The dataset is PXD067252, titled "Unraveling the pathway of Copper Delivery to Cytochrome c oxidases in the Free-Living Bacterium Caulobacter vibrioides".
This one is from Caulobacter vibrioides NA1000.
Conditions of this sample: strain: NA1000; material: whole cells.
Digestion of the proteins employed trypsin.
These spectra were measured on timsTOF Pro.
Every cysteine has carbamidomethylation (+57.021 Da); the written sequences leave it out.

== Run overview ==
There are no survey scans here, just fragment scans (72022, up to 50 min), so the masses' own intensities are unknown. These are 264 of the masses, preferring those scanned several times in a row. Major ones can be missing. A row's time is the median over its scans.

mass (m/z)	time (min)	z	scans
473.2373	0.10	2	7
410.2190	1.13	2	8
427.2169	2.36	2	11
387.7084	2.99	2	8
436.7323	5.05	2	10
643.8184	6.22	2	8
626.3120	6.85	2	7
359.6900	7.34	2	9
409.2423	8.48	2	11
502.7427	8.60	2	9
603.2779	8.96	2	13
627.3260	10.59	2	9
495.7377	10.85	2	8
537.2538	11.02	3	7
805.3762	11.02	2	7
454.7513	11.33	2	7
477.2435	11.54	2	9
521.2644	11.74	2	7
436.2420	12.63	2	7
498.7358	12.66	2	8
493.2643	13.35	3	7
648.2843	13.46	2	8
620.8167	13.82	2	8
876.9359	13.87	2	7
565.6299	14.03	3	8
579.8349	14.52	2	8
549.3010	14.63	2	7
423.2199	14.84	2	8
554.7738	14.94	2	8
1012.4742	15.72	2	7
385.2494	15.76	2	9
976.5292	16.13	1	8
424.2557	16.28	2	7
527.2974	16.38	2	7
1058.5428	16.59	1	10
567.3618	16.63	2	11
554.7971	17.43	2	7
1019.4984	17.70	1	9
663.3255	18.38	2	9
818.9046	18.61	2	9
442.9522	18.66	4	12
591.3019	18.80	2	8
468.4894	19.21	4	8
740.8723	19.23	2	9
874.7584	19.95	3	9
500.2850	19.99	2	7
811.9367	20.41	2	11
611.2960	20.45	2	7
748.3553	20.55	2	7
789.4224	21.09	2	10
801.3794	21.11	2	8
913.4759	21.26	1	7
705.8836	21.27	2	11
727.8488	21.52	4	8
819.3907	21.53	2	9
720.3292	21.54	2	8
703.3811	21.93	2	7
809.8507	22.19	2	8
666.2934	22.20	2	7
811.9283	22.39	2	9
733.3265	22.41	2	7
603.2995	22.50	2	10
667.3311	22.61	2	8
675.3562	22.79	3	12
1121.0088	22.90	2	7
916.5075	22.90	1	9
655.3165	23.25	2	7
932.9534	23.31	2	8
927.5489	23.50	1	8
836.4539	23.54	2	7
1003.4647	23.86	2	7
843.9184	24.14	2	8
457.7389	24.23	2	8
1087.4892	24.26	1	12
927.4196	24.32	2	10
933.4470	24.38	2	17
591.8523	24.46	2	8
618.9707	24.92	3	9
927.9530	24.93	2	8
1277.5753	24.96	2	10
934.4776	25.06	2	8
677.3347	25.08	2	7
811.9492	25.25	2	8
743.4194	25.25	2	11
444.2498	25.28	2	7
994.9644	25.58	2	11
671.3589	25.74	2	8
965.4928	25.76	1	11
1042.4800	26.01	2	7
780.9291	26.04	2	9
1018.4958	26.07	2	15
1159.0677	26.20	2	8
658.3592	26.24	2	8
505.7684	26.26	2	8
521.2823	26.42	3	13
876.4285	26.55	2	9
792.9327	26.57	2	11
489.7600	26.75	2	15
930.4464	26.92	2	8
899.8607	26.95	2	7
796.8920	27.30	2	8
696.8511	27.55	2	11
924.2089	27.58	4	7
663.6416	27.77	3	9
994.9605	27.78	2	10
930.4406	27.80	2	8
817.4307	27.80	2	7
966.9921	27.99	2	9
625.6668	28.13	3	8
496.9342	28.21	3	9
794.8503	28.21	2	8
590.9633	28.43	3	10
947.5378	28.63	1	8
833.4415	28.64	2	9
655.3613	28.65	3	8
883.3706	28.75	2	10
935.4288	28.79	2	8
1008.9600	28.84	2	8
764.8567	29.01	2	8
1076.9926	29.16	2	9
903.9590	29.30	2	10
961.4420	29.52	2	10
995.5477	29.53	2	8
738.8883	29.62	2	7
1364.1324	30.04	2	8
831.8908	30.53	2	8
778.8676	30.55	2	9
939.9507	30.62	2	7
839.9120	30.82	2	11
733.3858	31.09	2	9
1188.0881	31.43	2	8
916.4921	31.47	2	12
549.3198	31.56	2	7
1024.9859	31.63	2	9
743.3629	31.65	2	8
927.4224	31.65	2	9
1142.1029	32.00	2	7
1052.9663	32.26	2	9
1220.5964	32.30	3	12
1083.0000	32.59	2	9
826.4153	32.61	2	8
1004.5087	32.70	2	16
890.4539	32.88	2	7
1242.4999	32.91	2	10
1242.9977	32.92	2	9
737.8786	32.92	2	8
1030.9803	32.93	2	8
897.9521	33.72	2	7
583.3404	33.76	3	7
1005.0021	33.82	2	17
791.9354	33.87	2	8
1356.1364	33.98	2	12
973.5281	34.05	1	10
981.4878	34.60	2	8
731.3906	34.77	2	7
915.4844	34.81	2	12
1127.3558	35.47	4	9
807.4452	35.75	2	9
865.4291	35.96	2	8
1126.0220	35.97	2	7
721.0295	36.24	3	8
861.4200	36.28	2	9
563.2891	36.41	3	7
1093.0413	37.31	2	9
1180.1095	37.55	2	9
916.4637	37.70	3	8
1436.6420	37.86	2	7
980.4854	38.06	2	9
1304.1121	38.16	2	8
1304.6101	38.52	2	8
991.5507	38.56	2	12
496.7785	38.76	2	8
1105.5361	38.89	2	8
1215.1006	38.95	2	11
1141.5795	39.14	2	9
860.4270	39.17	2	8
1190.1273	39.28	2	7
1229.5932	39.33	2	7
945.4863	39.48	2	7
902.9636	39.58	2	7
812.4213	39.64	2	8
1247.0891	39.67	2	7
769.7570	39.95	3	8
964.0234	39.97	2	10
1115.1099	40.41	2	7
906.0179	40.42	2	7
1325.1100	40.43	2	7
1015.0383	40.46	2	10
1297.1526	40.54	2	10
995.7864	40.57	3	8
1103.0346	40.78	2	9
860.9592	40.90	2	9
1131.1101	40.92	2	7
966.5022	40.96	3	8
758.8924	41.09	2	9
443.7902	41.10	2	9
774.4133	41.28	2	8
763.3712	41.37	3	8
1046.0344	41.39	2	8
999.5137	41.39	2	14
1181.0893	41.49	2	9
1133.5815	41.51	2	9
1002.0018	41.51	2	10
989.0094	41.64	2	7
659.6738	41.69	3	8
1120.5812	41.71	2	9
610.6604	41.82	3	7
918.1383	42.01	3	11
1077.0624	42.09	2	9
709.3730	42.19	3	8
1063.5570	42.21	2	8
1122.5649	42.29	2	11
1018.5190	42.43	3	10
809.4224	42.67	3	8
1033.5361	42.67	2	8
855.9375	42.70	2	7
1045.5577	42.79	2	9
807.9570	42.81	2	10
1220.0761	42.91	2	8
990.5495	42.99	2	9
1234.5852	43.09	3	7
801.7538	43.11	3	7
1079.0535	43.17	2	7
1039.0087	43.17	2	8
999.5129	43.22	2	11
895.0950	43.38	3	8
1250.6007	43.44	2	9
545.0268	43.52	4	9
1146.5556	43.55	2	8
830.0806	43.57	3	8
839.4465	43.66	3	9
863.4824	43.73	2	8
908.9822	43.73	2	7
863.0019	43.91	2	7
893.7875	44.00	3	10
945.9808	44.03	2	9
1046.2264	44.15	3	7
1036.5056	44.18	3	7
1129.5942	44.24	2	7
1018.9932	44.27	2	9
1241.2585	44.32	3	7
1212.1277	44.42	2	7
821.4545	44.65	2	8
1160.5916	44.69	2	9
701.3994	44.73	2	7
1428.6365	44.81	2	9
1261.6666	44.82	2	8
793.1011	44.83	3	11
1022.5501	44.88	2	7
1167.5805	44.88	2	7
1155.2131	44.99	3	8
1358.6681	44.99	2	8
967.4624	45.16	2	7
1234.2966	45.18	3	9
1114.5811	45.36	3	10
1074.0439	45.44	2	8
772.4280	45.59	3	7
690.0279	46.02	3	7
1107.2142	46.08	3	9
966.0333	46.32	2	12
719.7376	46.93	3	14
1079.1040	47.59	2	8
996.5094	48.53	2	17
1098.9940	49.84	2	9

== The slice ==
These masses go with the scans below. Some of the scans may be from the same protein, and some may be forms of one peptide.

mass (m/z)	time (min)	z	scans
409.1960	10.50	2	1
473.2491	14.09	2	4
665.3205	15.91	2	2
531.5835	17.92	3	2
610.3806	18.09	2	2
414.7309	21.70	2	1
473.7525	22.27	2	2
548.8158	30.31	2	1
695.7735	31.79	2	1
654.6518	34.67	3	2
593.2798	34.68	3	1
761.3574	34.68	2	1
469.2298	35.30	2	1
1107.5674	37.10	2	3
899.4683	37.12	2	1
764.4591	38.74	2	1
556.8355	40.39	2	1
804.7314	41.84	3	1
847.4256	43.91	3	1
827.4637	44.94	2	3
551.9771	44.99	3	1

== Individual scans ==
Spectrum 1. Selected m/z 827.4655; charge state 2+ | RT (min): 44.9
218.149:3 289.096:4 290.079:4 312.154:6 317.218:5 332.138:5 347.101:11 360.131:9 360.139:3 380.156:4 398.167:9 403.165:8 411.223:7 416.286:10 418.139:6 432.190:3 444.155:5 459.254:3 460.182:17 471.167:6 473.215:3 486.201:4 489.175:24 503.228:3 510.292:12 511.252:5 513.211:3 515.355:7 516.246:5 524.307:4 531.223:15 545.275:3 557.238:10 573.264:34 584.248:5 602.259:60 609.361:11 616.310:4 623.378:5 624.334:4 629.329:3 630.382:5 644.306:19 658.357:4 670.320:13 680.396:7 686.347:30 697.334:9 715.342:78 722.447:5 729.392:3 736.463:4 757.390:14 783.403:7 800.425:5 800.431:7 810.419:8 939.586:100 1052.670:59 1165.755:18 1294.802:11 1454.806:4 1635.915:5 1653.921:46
What each peak is: 218.149 y2+ | 289.096 int. AGC | 290.079 int. CE | 312.154 int. PVD | 317.218 y3+ | 332.138 a4+ | 347.101 int. GCE | 360.131 b4+ | 403.165 int. CEL | 411.223 int. PVDV | 416.286 y4+ | 418.139 int. AGCE | 460.182 int. GCEL | 471.167 b5-H2O+ | 489.175 b5+ | 510.292 int. PVDVV | 515.355 y5+ | 516.246 int. CELL | 584.248 b6-H2O+ | 602.259 b6+ | 609.361 int. PVDVVV | 630.382 y6+ | 697.334 b7-H2O+ | 715.342 b7+ | 810.419 b8-H2O+ | 939.586 y9+ | 1052.670 y10+ | 1165.755 y11+ | 1294.802 y12+ | 1653.921 prec+
Candidates, best first:
- AAGCELLLPVDVVVAK (prob. 99%)

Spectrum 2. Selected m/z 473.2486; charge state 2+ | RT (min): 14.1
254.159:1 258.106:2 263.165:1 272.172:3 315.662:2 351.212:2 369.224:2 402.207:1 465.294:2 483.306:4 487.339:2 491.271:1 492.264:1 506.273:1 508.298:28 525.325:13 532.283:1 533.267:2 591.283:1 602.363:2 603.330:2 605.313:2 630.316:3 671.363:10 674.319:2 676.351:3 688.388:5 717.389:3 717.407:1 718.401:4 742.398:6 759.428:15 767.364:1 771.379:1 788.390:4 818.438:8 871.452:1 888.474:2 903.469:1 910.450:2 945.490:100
What each peak is: 254.159 y2-H2O+ | 258.106 b3+ | 263.165 y4++ | 272.172 y2+ | 351.212 int. PRP | 508.298 y4-NH3+ | 525.325 y4+ | 671.363 y5-NH3+ | 674.319 b6+ | 688.388 y5+ | 742.398 y6-NH3+ | 759.428 y6+ | 771.379 b7+ | 871.452 y7-NH3+ | 888.474 y7+ | 945.490 prec+
Candidates, best first:
- GEAYPRPR (prob. 99%)

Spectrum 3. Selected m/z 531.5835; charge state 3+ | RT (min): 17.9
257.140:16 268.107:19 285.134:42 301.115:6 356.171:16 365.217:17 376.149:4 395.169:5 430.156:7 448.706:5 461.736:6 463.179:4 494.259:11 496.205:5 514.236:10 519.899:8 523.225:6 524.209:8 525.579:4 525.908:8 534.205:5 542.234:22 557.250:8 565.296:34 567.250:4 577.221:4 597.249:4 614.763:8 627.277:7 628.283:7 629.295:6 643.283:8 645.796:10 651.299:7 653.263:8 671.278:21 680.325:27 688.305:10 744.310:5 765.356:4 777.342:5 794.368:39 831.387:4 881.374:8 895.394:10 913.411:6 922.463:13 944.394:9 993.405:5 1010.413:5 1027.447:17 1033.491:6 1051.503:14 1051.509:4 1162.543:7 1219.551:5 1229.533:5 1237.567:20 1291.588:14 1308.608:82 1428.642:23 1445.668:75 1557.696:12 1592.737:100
What each peak is: 257.140 a2+ | 285.134 b2+ | 301.115 int. NDA | 356.171 b3+ | 365.217 y3+ | 395.169 int. HAGE | 430.156 int. NDAE | 461.736 y8++ | 463.179 int. DAEF | 494.259 y4+ | 514.236 a5+ | 525.579 prec-H2O+++ | 525.908 prec-NH3+++ | 542.234 b5+ | 565.296 y5+ | 614.763 b11++ | 643.283 a6+ | 645.796 y12-H2O++ | 653.263 b6-H2O+ | 671.278 b6+ | 680.325 y6+ | 688.305 b12++ | 777.342 y7-NH3+ | 794.368 y7+ | 895.394 b8-H2O+ | 913.411 b8+ | 922.463 y8+ | 1033.491 y9-H2O+ | 1051.503 y9+ | 1162.543 y10-H2O+ | 1219.551 y11-H2O+ | 1237.567 y11+ | 1291.588 y12-NH3+ | 1308.608 y12+ | 1445.668 y13+ | 1592.737 prec+
Candidates, best first:
- FHAGEEKNDAEFAK (prob. 99%)

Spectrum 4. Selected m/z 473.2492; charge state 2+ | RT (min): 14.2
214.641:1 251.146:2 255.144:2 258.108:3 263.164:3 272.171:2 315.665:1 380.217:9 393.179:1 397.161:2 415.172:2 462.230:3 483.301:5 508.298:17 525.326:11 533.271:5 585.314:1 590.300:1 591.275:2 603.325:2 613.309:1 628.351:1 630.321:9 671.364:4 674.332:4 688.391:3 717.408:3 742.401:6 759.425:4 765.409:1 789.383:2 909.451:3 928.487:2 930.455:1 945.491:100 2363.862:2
Same precursor as scan 2 and at about the same time. The peaks in common include scan 2's b3+, b6+, y2+, y4+, y4++, y5+ and y6+.
What each peak is: 255.144 y2-NH3+ | 258.108 b3+ | 263.164 y4++ | 272.171 y2+ | 380.217 y6++ | 508.298 y4-NH3+ | 525.326 y4+ | 671.364 y5-NH3+ | 674.332 b6+ | 688.391 y5+ | 742.401 y6-NH3+ | 759.425 y6+ | 945.491 prec+
Candidates, best first:
- GEAYPRPR (prob. 99%)

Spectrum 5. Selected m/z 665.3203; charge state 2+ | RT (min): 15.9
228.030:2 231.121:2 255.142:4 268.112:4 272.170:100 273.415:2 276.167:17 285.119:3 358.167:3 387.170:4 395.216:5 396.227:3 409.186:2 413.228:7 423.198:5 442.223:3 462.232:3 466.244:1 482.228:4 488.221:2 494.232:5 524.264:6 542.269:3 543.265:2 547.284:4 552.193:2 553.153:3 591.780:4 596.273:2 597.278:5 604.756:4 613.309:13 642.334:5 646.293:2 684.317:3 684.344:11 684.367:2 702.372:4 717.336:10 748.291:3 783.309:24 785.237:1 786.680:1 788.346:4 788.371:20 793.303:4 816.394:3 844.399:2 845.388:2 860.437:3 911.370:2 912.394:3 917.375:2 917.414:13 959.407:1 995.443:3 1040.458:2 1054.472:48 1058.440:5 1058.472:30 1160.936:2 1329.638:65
What each peak is: 255.142 y2-NH3+ | 272.170 y2+ | 276.167 b2+ | 395.216 b3-H2O+ | 413.228 b3+ | 524.264 b4-H2O+ | 542.269 b4+ | 591.780 y10++ | 596.273 b5-NH3+ | 613.309 b5+ | 646.293 y5+ | 684.344 b6+ | 717.336 y6+ | 788.371 y7+ | 917.414 y8+ | 1040.458 b9-H2O+ | 1054.472 y9+ | 1058.472 b9+ | 1329.638 prec+
Candidates, best first:
- FKHEAACVDPR (prob. 99%)

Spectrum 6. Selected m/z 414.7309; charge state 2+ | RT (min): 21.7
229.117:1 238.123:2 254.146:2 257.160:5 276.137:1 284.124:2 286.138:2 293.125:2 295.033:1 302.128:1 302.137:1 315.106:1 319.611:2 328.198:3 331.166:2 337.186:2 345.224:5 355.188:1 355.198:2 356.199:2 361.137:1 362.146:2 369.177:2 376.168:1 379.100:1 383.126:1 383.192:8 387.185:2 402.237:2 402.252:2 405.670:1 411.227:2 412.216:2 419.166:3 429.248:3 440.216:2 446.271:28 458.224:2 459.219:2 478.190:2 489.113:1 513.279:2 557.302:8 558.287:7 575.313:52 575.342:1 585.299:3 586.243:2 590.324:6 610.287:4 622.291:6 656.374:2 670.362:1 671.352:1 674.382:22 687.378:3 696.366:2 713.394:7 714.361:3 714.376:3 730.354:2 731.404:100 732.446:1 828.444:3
What each peak is: 229.117 int. VE | 254.146 b3+ | 257.160 y2-NH3+ | 284.124 int. ETA-H2O | 286.138 int. GVE | 302.137 int. ETA | 328.198 y3-NH3+ | 345.224 y3+ | 355.198 a4+ | 383.192 b4+ | 387.185 int. GVET | 429.248 y4-NH3+ | 446.271 y4+ | 557.302 y5-H2O+ | 558.287 y5-NH3+ | 575.313 y5+ | 656.374 y6-H2O+ | 674.382 y6+ | 713.394 y7-H2O+ | 714.376 y7-NH3+ | 731.404 y7+
Candidates, best first:
- PGVETAVR (prob. 99%)

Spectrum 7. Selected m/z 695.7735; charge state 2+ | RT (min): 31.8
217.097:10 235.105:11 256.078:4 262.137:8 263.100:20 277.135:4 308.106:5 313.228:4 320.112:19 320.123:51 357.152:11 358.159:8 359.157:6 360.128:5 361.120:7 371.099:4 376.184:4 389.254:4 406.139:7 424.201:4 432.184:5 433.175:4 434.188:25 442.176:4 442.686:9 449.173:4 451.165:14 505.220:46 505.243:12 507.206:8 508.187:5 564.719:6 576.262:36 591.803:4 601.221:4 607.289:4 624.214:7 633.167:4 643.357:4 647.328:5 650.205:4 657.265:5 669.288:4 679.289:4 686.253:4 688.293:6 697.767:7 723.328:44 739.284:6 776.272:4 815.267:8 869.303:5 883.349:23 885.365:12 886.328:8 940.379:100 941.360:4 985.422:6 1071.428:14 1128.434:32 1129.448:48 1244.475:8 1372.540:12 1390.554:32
What each peak is: 235.105 a2+ | 262.137 y2+ | 263.100 b2+ | 308.106 int. CF | 320.123 b3+ | 359.157 y3-H2O+ | 433.175 y8-H2O++ | 434.188 y4+ | 442.176 y8++ | 451.165 b4+ | 505.220 y5+ | 508.187 b5+ | 564.719 y11++ | 576.262 y6+ | 650.205 b6-H2O+ | 723.328 y7+ | 883.349 y8+ | 886.328 b8+ | 940.379 y9+ | 1071.428 y10+ | 1128.434 y11+
Candidates, best first:
- FDGMGCFAAGDDK (prob. 99%)

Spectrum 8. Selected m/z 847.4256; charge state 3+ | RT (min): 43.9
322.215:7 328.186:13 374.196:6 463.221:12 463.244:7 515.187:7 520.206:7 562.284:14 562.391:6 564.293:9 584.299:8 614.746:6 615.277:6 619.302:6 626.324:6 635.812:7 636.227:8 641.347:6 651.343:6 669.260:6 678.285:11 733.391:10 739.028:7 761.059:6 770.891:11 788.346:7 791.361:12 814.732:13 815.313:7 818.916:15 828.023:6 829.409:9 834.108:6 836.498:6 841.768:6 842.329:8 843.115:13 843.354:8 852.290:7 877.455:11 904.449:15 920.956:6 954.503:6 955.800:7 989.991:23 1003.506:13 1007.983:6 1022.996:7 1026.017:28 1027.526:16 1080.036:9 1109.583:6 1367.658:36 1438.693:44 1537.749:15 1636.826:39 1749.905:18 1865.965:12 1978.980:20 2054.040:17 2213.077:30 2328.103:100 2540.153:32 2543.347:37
What each peak is: 328.186 b3+ | 463.221 int. LDYA | 562.284 b5+ | 635.812 y10++ | 678.285 y5+ | 791.361 b7+ | 818.916 y14++ | 904.449 b8+ | 989.991 y17++ | 1003.506 b9+ | 1367.658 y11+ | 1438.693 y12+ | 1537.749 y13+ | 1636.826 y14+ | 1749.905 b16+ | 1978.980 y17+ | 2213.077 y19+ | 2328.103 y20+
Candidates, best first:
- VLDYADNLVVAPWGHVIVCEDR (prob. 99%)

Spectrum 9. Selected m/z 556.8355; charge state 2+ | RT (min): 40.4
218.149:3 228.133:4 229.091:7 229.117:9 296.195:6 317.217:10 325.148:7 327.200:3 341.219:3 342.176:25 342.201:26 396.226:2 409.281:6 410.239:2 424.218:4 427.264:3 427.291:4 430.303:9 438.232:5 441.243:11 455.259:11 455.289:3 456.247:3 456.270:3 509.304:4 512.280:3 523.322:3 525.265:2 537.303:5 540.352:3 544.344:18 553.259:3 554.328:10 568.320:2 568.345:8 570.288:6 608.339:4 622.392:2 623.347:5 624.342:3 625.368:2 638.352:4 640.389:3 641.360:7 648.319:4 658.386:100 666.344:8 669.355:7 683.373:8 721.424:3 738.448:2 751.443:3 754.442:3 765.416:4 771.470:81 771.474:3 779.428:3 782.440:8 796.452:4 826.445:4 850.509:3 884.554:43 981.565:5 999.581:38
What each peak is: 218.149 y2+ | 228.133 int. LN | 229.091 int. NN | 229.117 b2+ | 317.217 y3+ | 327.200 int. NLV | 341.219 int. LLN | 342.176 int. LNN | 342.201 b3+ | 427.291 a4+ | 430.303 y4+ | 441.243 int. NNLV | 455.259 int. LLNN | 455.289 b4+ | 456.247 int. DLLN | 544.344 y5+ | 641.360 y6-NH3+ | 658.386 y6+ | 666.344 b6-NH3+ | 683.373 b6+ | 754.442 y7-NH3+ | 771.474 y7+ | 779.428 b7-NH3+ | 796.452 b7+ | 884.554 y8+ | 981.565 y9-H2O+ | 999.581 y9+
Candidates, best first:
- LDLLNNLVAK (prob. 99%)

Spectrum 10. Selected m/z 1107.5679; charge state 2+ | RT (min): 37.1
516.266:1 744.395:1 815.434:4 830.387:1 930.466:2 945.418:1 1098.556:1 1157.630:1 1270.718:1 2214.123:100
What each peak is: 516.266 b5+ | 744.395 y7+ | 815.434 y8+ | 830.387 b8+ | 930.466 y9+ | 945.418 b9+ | 1098.556 prec-H2O++ | 2214.123 prec+
Candidates, best first:
- SLSEVQADDLILDAGPESAKR (prob. 90%)

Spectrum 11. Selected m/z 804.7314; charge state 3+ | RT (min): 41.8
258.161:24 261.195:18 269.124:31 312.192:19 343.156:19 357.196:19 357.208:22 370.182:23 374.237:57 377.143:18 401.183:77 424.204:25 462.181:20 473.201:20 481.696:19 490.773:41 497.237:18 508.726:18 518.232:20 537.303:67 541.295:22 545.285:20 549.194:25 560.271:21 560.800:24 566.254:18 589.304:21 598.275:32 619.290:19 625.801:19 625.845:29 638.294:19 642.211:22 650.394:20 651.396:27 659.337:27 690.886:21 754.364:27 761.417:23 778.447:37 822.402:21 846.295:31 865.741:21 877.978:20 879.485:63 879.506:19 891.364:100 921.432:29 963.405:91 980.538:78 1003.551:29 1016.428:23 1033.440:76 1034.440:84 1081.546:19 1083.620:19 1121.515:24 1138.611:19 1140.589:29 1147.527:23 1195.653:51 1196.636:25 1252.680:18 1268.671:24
What each peak is: 258.161 a2+ | 357.208 y3-NH3+ | 374.237 y3+ | 377.143 int. DFN | 401.183 b3+ | 490.773 y8++ | 537.303 y4+ | 541.295 y9++ | 560.800 y10-H2O++ | 589.304 y11-H2O++ | 650.394 y5+ | 761.417 y15++ | 778.447 y6+ | 879.485 y7+ | 891.364 b8+ | 980.538 y8+ | 1016.428 b10-NH3+ | 1033.440 b10+ | 1034.440 b10+ M+1 | 1138.611 y10+
Candidates, best first:
- VWDFNGDGAALAGGTTTQLYNLK (prob. 99%)

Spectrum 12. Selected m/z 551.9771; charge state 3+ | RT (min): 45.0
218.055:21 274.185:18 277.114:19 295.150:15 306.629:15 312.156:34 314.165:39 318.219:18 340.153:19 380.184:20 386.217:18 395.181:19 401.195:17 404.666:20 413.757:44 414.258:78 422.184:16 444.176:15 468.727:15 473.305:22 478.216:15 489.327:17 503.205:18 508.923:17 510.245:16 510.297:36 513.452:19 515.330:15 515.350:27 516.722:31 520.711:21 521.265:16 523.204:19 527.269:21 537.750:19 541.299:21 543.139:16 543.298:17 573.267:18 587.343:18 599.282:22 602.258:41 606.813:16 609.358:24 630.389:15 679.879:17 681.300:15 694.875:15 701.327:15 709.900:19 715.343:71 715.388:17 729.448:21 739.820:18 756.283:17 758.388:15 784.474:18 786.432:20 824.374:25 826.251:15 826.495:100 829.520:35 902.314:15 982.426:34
The same neutral mass as scan 1, in a different charge state and at about the same time. Shared peaks include scan 1's b6+, b7+, y5+ and y6+.
What each peak is: 312.156 int. PVD | 413.757 y8++ | 515.350 y5+ | 602.258 b6+ | 609.358 int. PVDVVV | 630.389 y6+ | 715.343 b7+ | 729.448 y7+ | 826.495 y8+
Candidates, best first:
- AAGCELLLPVDVVVAK (prob. 90%)

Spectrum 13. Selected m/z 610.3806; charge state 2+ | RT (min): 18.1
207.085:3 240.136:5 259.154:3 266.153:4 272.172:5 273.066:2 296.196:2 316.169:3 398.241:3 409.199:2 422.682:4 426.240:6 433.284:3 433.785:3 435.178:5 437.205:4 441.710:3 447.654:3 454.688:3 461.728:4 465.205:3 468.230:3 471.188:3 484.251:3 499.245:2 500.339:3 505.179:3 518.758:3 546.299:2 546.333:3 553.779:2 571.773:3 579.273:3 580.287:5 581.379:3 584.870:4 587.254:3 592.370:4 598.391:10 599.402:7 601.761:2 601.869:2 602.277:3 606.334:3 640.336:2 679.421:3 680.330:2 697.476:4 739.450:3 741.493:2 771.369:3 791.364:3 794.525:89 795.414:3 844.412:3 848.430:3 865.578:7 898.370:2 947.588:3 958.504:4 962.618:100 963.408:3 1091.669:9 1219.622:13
What each peak is: 240.136 b2-H2O+ | 266.153 int. PAP | 272.172 y2+ | 296.196 int. PVV | 398.241 a4+ | 426.240 b4+ | 433.284 y8++ | 433.785 y8++ M+1 | 546.333 y10++ | 581.379 y5-NH3+ | 601.869 prec-NH3++ | 697.476 y6+ | 794.525 y7+ | 865.578 y8+ | 962.618 y9+ | 1091.669 y10+
Candidates, best first:
- KEPAPVVVKPR (prob. 99%)

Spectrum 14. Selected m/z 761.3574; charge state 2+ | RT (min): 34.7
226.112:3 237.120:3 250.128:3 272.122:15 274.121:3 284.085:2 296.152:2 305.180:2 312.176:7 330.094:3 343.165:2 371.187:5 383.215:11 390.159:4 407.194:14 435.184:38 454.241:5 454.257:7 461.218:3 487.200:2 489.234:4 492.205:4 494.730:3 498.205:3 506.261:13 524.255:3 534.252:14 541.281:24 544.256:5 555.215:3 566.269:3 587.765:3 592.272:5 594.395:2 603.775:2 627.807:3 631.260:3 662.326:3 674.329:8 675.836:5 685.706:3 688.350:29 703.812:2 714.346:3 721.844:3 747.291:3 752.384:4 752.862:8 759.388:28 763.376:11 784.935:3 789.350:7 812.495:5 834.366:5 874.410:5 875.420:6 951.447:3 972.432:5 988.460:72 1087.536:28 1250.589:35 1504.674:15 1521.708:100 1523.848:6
What each peak is: 272.122 b3+ | 312.176 y2+ | 371.187 y7-H2O++ | 383.215 y3+ | 407.194 a4+ | 435.184 b4+ | 454.257 y4+ | 492.205 int. YVND | 494.730 y9++ | 506.261 a5+ | 524.255 y5-NH3+ | 534.252 b5+ | 541.281 y5+ | 631.260 b6-NH3+ | 688.350 y6+ | 759.388 y7+ | 834.366 b8+ | 874.410 y8+ | 875.420 y8+ M+1 | 988.460 y9+ | 1087.536 y10+ | 1250.589 y11+ | 1521.708 prec+
Candidates, best first:
- GDVYVNDAFSAAHR (prob. 99%)

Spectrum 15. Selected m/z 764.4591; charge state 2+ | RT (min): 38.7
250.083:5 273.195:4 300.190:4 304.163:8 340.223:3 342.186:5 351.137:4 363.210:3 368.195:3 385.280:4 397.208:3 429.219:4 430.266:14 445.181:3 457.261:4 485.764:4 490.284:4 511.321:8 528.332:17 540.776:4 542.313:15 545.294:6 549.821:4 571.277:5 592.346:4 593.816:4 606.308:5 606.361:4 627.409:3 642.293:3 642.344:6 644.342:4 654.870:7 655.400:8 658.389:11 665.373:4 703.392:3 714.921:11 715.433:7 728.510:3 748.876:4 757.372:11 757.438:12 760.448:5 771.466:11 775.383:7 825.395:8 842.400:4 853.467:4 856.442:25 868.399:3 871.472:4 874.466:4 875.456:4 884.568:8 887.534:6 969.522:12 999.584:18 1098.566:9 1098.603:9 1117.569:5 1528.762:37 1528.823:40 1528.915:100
Relative to scan 9, this peptide measures about 415.25 Da heavier. The peaks in common include that scan's y6+, y7+, y8+ and y9+. Shifted by that mass: scan 9's b3+ to 757.438 (b7+ here), b6+ to 1098.603 (b10+ here).
What each peak is: 300.190 y3-NH3+ | 511.321 b5-H2O+ | 549.821 b10++ | 606.361 b11++ | 658.389 y6+ | 714.921 y13++ | 757.438 b7+ | 771.466 y7+ | 884.568 y8+ | 999.584 y9+ | 1098.603 b10+
Candidates, best first:
- VSTKLDLLNNLVAK (prob. 99%)

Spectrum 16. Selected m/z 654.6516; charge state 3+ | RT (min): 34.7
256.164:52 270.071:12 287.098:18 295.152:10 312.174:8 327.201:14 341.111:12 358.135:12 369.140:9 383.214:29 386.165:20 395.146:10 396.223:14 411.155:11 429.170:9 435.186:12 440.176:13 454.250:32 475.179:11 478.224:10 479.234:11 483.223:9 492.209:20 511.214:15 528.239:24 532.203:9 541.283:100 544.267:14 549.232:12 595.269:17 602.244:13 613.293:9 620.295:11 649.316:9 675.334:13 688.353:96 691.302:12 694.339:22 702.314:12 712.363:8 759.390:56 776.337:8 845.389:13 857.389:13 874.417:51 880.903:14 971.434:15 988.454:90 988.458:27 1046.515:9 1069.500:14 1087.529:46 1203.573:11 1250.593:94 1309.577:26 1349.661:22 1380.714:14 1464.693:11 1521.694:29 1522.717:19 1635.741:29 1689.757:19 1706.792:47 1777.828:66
Against scan 14, this peptide measures about 440.23 Da heavier. Shared peaks include that scan's y4+, y5+, y6+, y7+, y8+, y9+, y10+ and y11+. Shifted by that mass: that scan's b3+ to 712.363 (b8+ here).
What each peak is: 256.164 b3+ | 287.098 int. NGD | 295.152 y2-NH3+ | 312.174 y2+ | 327.201 b4+ | 358.135 int. ANGD | 383.214 y3+ | 386.165 int. NGDV | 435.186 int. GDVY | 454.250 y4+ | 492.209 int. YVND | 541.283 y5+ | 544.267 y10++ | 613.293 b7+ | 675.334 y12++ | 688.353 y6+ | 712.363 b8+ | 759.390 y7+ | 845.389 y16-NH3++ | 857.389 y8-NH3+ | 874.417 y8+ | 880.903 y17-NH3++ | 971.434 y9-NH3+ | 988.458 y9+ | 1087.529 y10+ | 1203.573 b12+ | 1250.593 y11+ | 1349.661 y12+ | 1464.693 y13+ | 1521.694 y14+ | 1635.741 y15+ | 1689.757 y16-NH3+ | 1706.792 y16+ | 1777.828 y17+
Candidates, best first:
- ALAANGDVYVNDAFSAAHR (prob. 99%)

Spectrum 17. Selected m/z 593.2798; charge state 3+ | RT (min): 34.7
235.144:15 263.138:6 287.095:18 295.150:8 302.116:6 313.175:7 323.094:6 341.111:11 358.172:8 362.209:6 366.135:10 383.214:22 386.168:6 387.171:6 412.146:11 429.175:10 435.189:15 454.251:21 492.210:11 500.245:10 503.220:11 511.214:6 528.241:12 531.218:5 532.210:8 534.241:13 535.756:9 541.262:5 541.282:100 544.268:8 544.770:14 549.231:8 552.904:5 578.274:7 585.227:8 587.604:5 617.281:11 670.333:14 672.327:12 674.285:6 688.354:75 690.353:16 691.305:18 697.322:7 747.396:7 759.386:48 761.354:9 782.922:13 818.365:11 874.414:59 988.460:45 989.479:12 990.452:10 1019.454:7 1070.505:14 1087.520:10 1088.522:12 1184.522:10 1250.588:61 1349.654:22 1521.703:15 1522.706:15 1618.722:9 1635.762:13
Against scan 16, the neutral mass is about 184.12 Da lighter. Recurring here: that scan's y8+, y9+, y10+, y10++, y11+, y12+, y14+ and y15+. Shifted by that mass: that scan's b7+ to 429.175 (b5+ here), b8+ to 528.241 (b6+ here), b12+ to 1019.454 (b10+ here).
What each peak is: 235.144 int. VY-CO | 263.138 int. VY | 287.095 int. NGD | 295.150 y2-NH3+ | 362.209 int. VYV | 383.214 y3+ | 386.168 int. NGDV | 412.146 b5-NH3+ | 429.175 b5+ | 435.189 int. GDVY | 454.251 y4+ | 492.210 int. YVND | 500.245 a6+ | 511.214 b6-NH3+ | 528.241 b6+ | 535.756 y10-NH3++ | 541.282 y5+ | 544.268 y10++ | 587.604 prec-NH3+++ | 617.281 y11-NH3++ | 670.333 y6-H2O+ | 674.285 b7-NH3+ | 688.354 y6+ | 691.305 b7+ | 759.386 y7+ | 761.354 y14++ | 818.365 y15++ | 874.414 y8+ | 988.460 y9+ | 1019.454 b10+ | 1070.505 y10-NH3+ | 1087.520 y10+ | 1088.522 y10+ M+1 | 1250.588 y11+ | 1349.654 y12+ | 1521.703 y14+ | 1522.706 y14+ M+1 | 1618.722 y15-NH3+ | 1635.762 y15+
Candidates, best first:
- AANGDVYVNDAFSAAHR (prob. 99%)

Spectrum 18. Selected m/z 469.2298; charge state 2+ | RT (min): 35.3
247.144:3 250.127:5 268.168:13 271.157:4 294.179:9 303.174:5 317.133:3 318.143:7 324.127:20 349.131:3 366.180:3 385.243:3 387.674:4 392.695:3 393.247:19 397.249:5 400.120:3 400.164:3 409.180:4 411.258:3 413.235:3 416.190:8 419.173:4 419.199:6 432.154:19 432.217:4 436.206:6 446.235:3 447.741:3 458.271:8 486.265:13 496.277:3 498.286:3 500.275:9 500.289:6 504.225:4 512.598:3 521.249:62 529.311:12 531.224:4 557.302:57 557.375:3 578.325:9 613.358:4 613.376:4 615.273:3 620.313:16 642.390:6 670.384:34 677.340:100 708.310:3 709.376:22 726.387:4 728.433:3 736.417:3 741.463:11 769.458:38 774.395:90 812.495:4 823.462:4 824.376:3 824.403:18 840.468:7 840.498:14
What each peak is: 303.174 y2+ | 318.143 b3+ | 504.225 y4-NH3+ | 521.249 y4+ | 620.313 y5+ | 677.340 y6+ | 774.395 y7+
Candidates, best first:
- YPGVSMQR (prob. 98%)

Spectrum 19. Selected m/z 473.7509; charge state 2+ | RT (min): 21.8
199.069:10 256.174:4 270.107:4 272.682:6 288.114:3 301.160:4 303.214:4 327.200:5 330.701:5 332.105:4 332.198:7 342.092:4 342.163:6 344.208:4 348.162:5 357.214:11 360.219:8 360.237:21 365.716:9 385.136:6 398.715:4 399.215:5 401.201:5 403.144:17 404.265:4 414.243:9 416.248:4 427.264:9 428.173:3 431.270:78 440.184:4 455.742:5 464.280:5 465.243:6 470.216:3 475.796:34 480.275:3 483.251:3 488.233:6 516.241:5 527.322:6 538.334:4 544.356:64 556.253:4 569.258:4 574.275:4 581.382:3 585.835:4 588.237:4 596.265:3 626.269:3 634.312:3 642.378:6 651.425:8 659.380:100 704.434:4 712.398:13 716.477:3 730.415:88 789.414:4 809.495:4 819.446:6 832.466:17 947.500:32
What each peak is: 199.069 b2-H2O+ | 270.107 b3-H2O+ | 272.682 y5++ | 288.114 b3+ | 303.214 y2+ | 360.237 y3+ | 365.716 y7++ | 385.136 b4-H2O+ | 401.201 int. TADL | 403.144 b4+ | 414.243 y4-NH3+ | 431.270 y4+ | 465.243 prec-NH3++ | 527.322 y5-NH3+ | 544.356 y5+ | 569.258 b6-H2O+ | 626.269 b7-H2O+ | 659.380 y6+ | 712.398 y7-H2O+ | 730.415 y7+
Candidates, best first:
- DTADLAGKR (prob. 99%)

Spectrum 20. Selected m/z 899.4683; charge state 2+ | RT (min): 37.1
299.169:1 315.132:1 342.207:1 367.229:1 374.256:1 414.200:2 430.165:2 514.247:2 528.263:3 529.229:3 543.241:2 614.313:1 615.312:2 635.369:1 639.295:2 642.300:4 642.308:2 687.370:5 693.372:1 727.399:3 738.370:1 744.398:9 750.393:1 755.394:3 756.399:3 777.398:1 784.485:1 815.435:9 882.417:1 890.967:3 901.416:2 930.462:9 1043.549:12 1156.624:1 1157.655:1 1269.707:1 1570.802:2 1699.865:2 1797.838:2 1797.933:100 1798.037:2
Relative to scan 10, this peptide measures about 416.20 Da lighter. The peaks in common include scan 10's y7+, y8+ and y9+. Moved by the same mass: that scan's b9+ to 529.229 (b5+ here).
What each peak is: 299.169 b3+ | 315.132 int. QAD | 374.256 y3+ | 414.200 b4+ | 529.229 b5+ | 614.313 a6+ | 635.369 y12++ | 642.308 b6+ | 687.370 y6+ | 727.399 a7+ | 738.370 b7-NH3+ | 744.398 y7+ | 750.393 y14++ | 755.394 b7+ | 777.398 y15-NH3++ | 815.435 y8+ | 890.967 prec-NH3++ | 930.462 y9+ | 1043.549 y10+ | 1156.624 y11+ | 1269.707 y12+ | 1570.802 y15+ | 1797.933 prec+
Candidates, best first:
- VQADDLILDAGPESAKR (prob. 99%)

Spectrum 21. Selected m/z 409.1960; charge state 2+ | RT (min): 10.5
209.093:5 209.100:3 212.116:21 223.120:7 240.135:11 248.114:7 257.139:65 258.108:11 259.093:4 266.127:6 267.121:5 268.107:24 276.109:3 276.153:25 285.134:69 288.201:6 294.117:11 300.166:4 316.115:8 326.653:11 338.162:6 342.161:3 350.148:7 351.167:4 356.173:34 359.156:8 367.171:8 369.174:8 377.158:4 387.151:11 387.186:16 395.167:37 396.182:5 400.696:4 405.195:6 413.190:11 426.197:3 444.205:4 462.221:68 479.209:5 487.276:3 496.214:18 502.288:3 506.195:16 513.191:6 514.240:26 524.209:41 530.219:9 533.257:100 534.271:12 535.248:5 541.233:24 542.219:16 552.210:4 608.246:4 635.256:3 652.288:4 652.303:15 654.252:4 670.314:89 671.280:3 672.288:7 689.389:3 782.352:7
Relative to scan 3, this peptide measures about 775.35 Da lighter. The peaks in common include that scan's b2+, b3+ and b6+. Moved by the same mass: scan 3's y9+ to 276.153 (y2+ here), y11+ to 462.221 (y4+ here), y12+ to 533.257 (y5+ here), y13+ to 670.314 (y6+ here).
What each peak is: 257.139 a2+ | 258.108 int. AGE | 259.093 int. EE | 267.121 b2-H2O+ | 276.153 y2+ | 285.134 b2+ | 316.115 int. GEE | 326.653 y6-H2O++ | 338.162 b3-H2O+ | 356.173 b3+ | 387.151 int. AGEE | 387.186 y3-H2O+ | 395.167 int. HAGE | 405.195 y3+ | 413.190 b4+ | 444.205 y4-H2O+ | 462.221 y4+ | 533.257 y5+ | 652.303 y6-H2O+ | 670.314 y6+ | 671.280 b6+
Candidates, best first:
- FHAGEEK (prob. 99%)

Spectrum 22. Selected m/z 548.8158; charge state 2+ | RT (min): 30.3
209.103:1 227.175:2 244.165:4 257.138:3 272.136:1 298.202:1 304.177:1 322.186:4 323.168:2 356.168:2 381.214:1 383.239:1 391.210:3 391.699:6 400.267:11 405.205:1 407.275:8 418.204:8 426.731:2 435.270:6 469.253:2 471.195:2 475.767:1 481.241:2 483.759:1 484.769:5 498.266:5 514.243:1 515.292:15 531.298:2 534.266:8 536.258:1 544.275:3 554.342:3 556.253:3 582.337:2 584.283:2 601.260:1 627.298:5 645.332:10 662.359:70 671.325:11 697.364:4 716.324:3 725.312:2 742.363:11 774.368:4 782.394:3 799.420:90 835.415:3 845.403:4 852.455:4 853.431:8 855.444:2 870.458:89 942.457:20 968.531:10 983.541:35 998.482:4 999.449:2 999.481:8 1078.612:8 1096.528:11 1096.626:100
What each peak is: 209.103 int. AH | 227.175 b2+ | 244.165 y2+ | 272.136 int. DR | 322.186 int. LAH | 323.168 y5-NH3++ | 383.239 y3-NH3+ | 391.210 y6-H2O++ | 391.699 y6-NH3++ | 400.267 y3+ | 407.275 a4+ | 426.731 y7-H2O++ | 435.270 b4+ | 469.253 int. LAHF | 471.195 int. AHFD | 475.767 b8++ | 483.759 y8-NH3++ | 498.266 y4-NH3+ | 515.292 y4+ | 554.342 a5+ | 582.337 b5+ | 645.332 y5-NH3+ | 662.359 y5+ | 697.364 b6+ | 782.394 y6-NH3+ | 799.420 y6+ | 852.455 y7-H2O+ | 853.431 y7-NH3+ | 870.458 y7+ | 983.541 y8+ | 1096.626 prec+
Candidates, best first:
- LLAHFDRPK (prob. 99%)

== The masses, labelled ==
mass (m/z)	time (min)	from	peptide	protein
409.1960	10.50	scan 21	FHAGEEK	pgk
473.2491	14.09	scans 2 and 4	GEAYPRPR	Conserved hypothetical membrane protein (A0A0H3C5A2)
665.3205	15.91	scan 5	FKHEAACVDPR	dTDP-glucose 4,6-dehydratase (A0A0H3C7C2)
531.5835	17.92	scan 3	FHAGEEKNDAEFAK	pgk
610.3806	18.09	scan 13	KEPAPVVVKPR	NnrU family membrane protein (A0A0H3C4H8)
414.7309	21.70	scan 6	PGVETAVR	pgk
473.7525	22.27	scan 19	DTADLAGKR	pgk
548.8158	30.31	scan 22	LLAHFDRPK	pgk
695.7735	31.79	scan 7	FDGMGCFAAGDDK	dTDP-glucose 4,6-dehydratase (A0A0H3C7C2)
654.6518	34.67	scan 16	ALAANGDVYVNDAFSAAHR	pgk
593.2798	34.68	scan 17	AANGDVYVNDAFSAAHR	pgk
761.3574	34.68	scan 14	GDVYVNDAFSAAHR	pgk
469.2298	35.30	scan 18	YPGVSMQR	pgk
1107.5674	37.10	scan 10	SLSEVQADDLILDAGPESAKR	pgk
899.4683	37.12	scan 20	VQADDLILDAGPESAKR	pgk
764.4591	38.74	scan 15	VSTKLDLLNNLVAK	pgk
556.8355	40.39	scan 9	LDLLNNLVAK	pgk
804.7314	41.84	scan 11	VWDFNGDGAALAGGTTTQLYNLK	dTDP-glucose 4,6-dehydratase (A0A0H3C7C2)
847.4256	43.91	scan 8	VLDYADNLVVAPWGHVIVCEDR	dTDP-glucose 4,6-dehydratase (A0A0H3C7C2)
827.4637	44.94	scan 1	AAGCELLLPVDVVVAK	pgk
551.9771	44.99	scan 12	AAGCELLLPVDVVVAK	pgk

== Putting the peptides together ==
- Scans 1, 3, 6, 9, 10, 12, 14, 15, 16, 17, 18, 19, 20, 21 and 22: 14 peptides of Phosphoglycerate kinase (pgk, B8H4J9). These scans cover residues 7-15, 56-64, 119-151, 166-173, 198-211, 255-270 and 274-302 of its 396 residues.
- Scans 5, 7, 8 and 11: 4 peptides of dTDP-glucose 4,6-dehydratase (CCNA_01439, A0A0H3C7C2). These scans cover residues 81-93, 127-149, 220-230 and 379-400 of its 466 residues.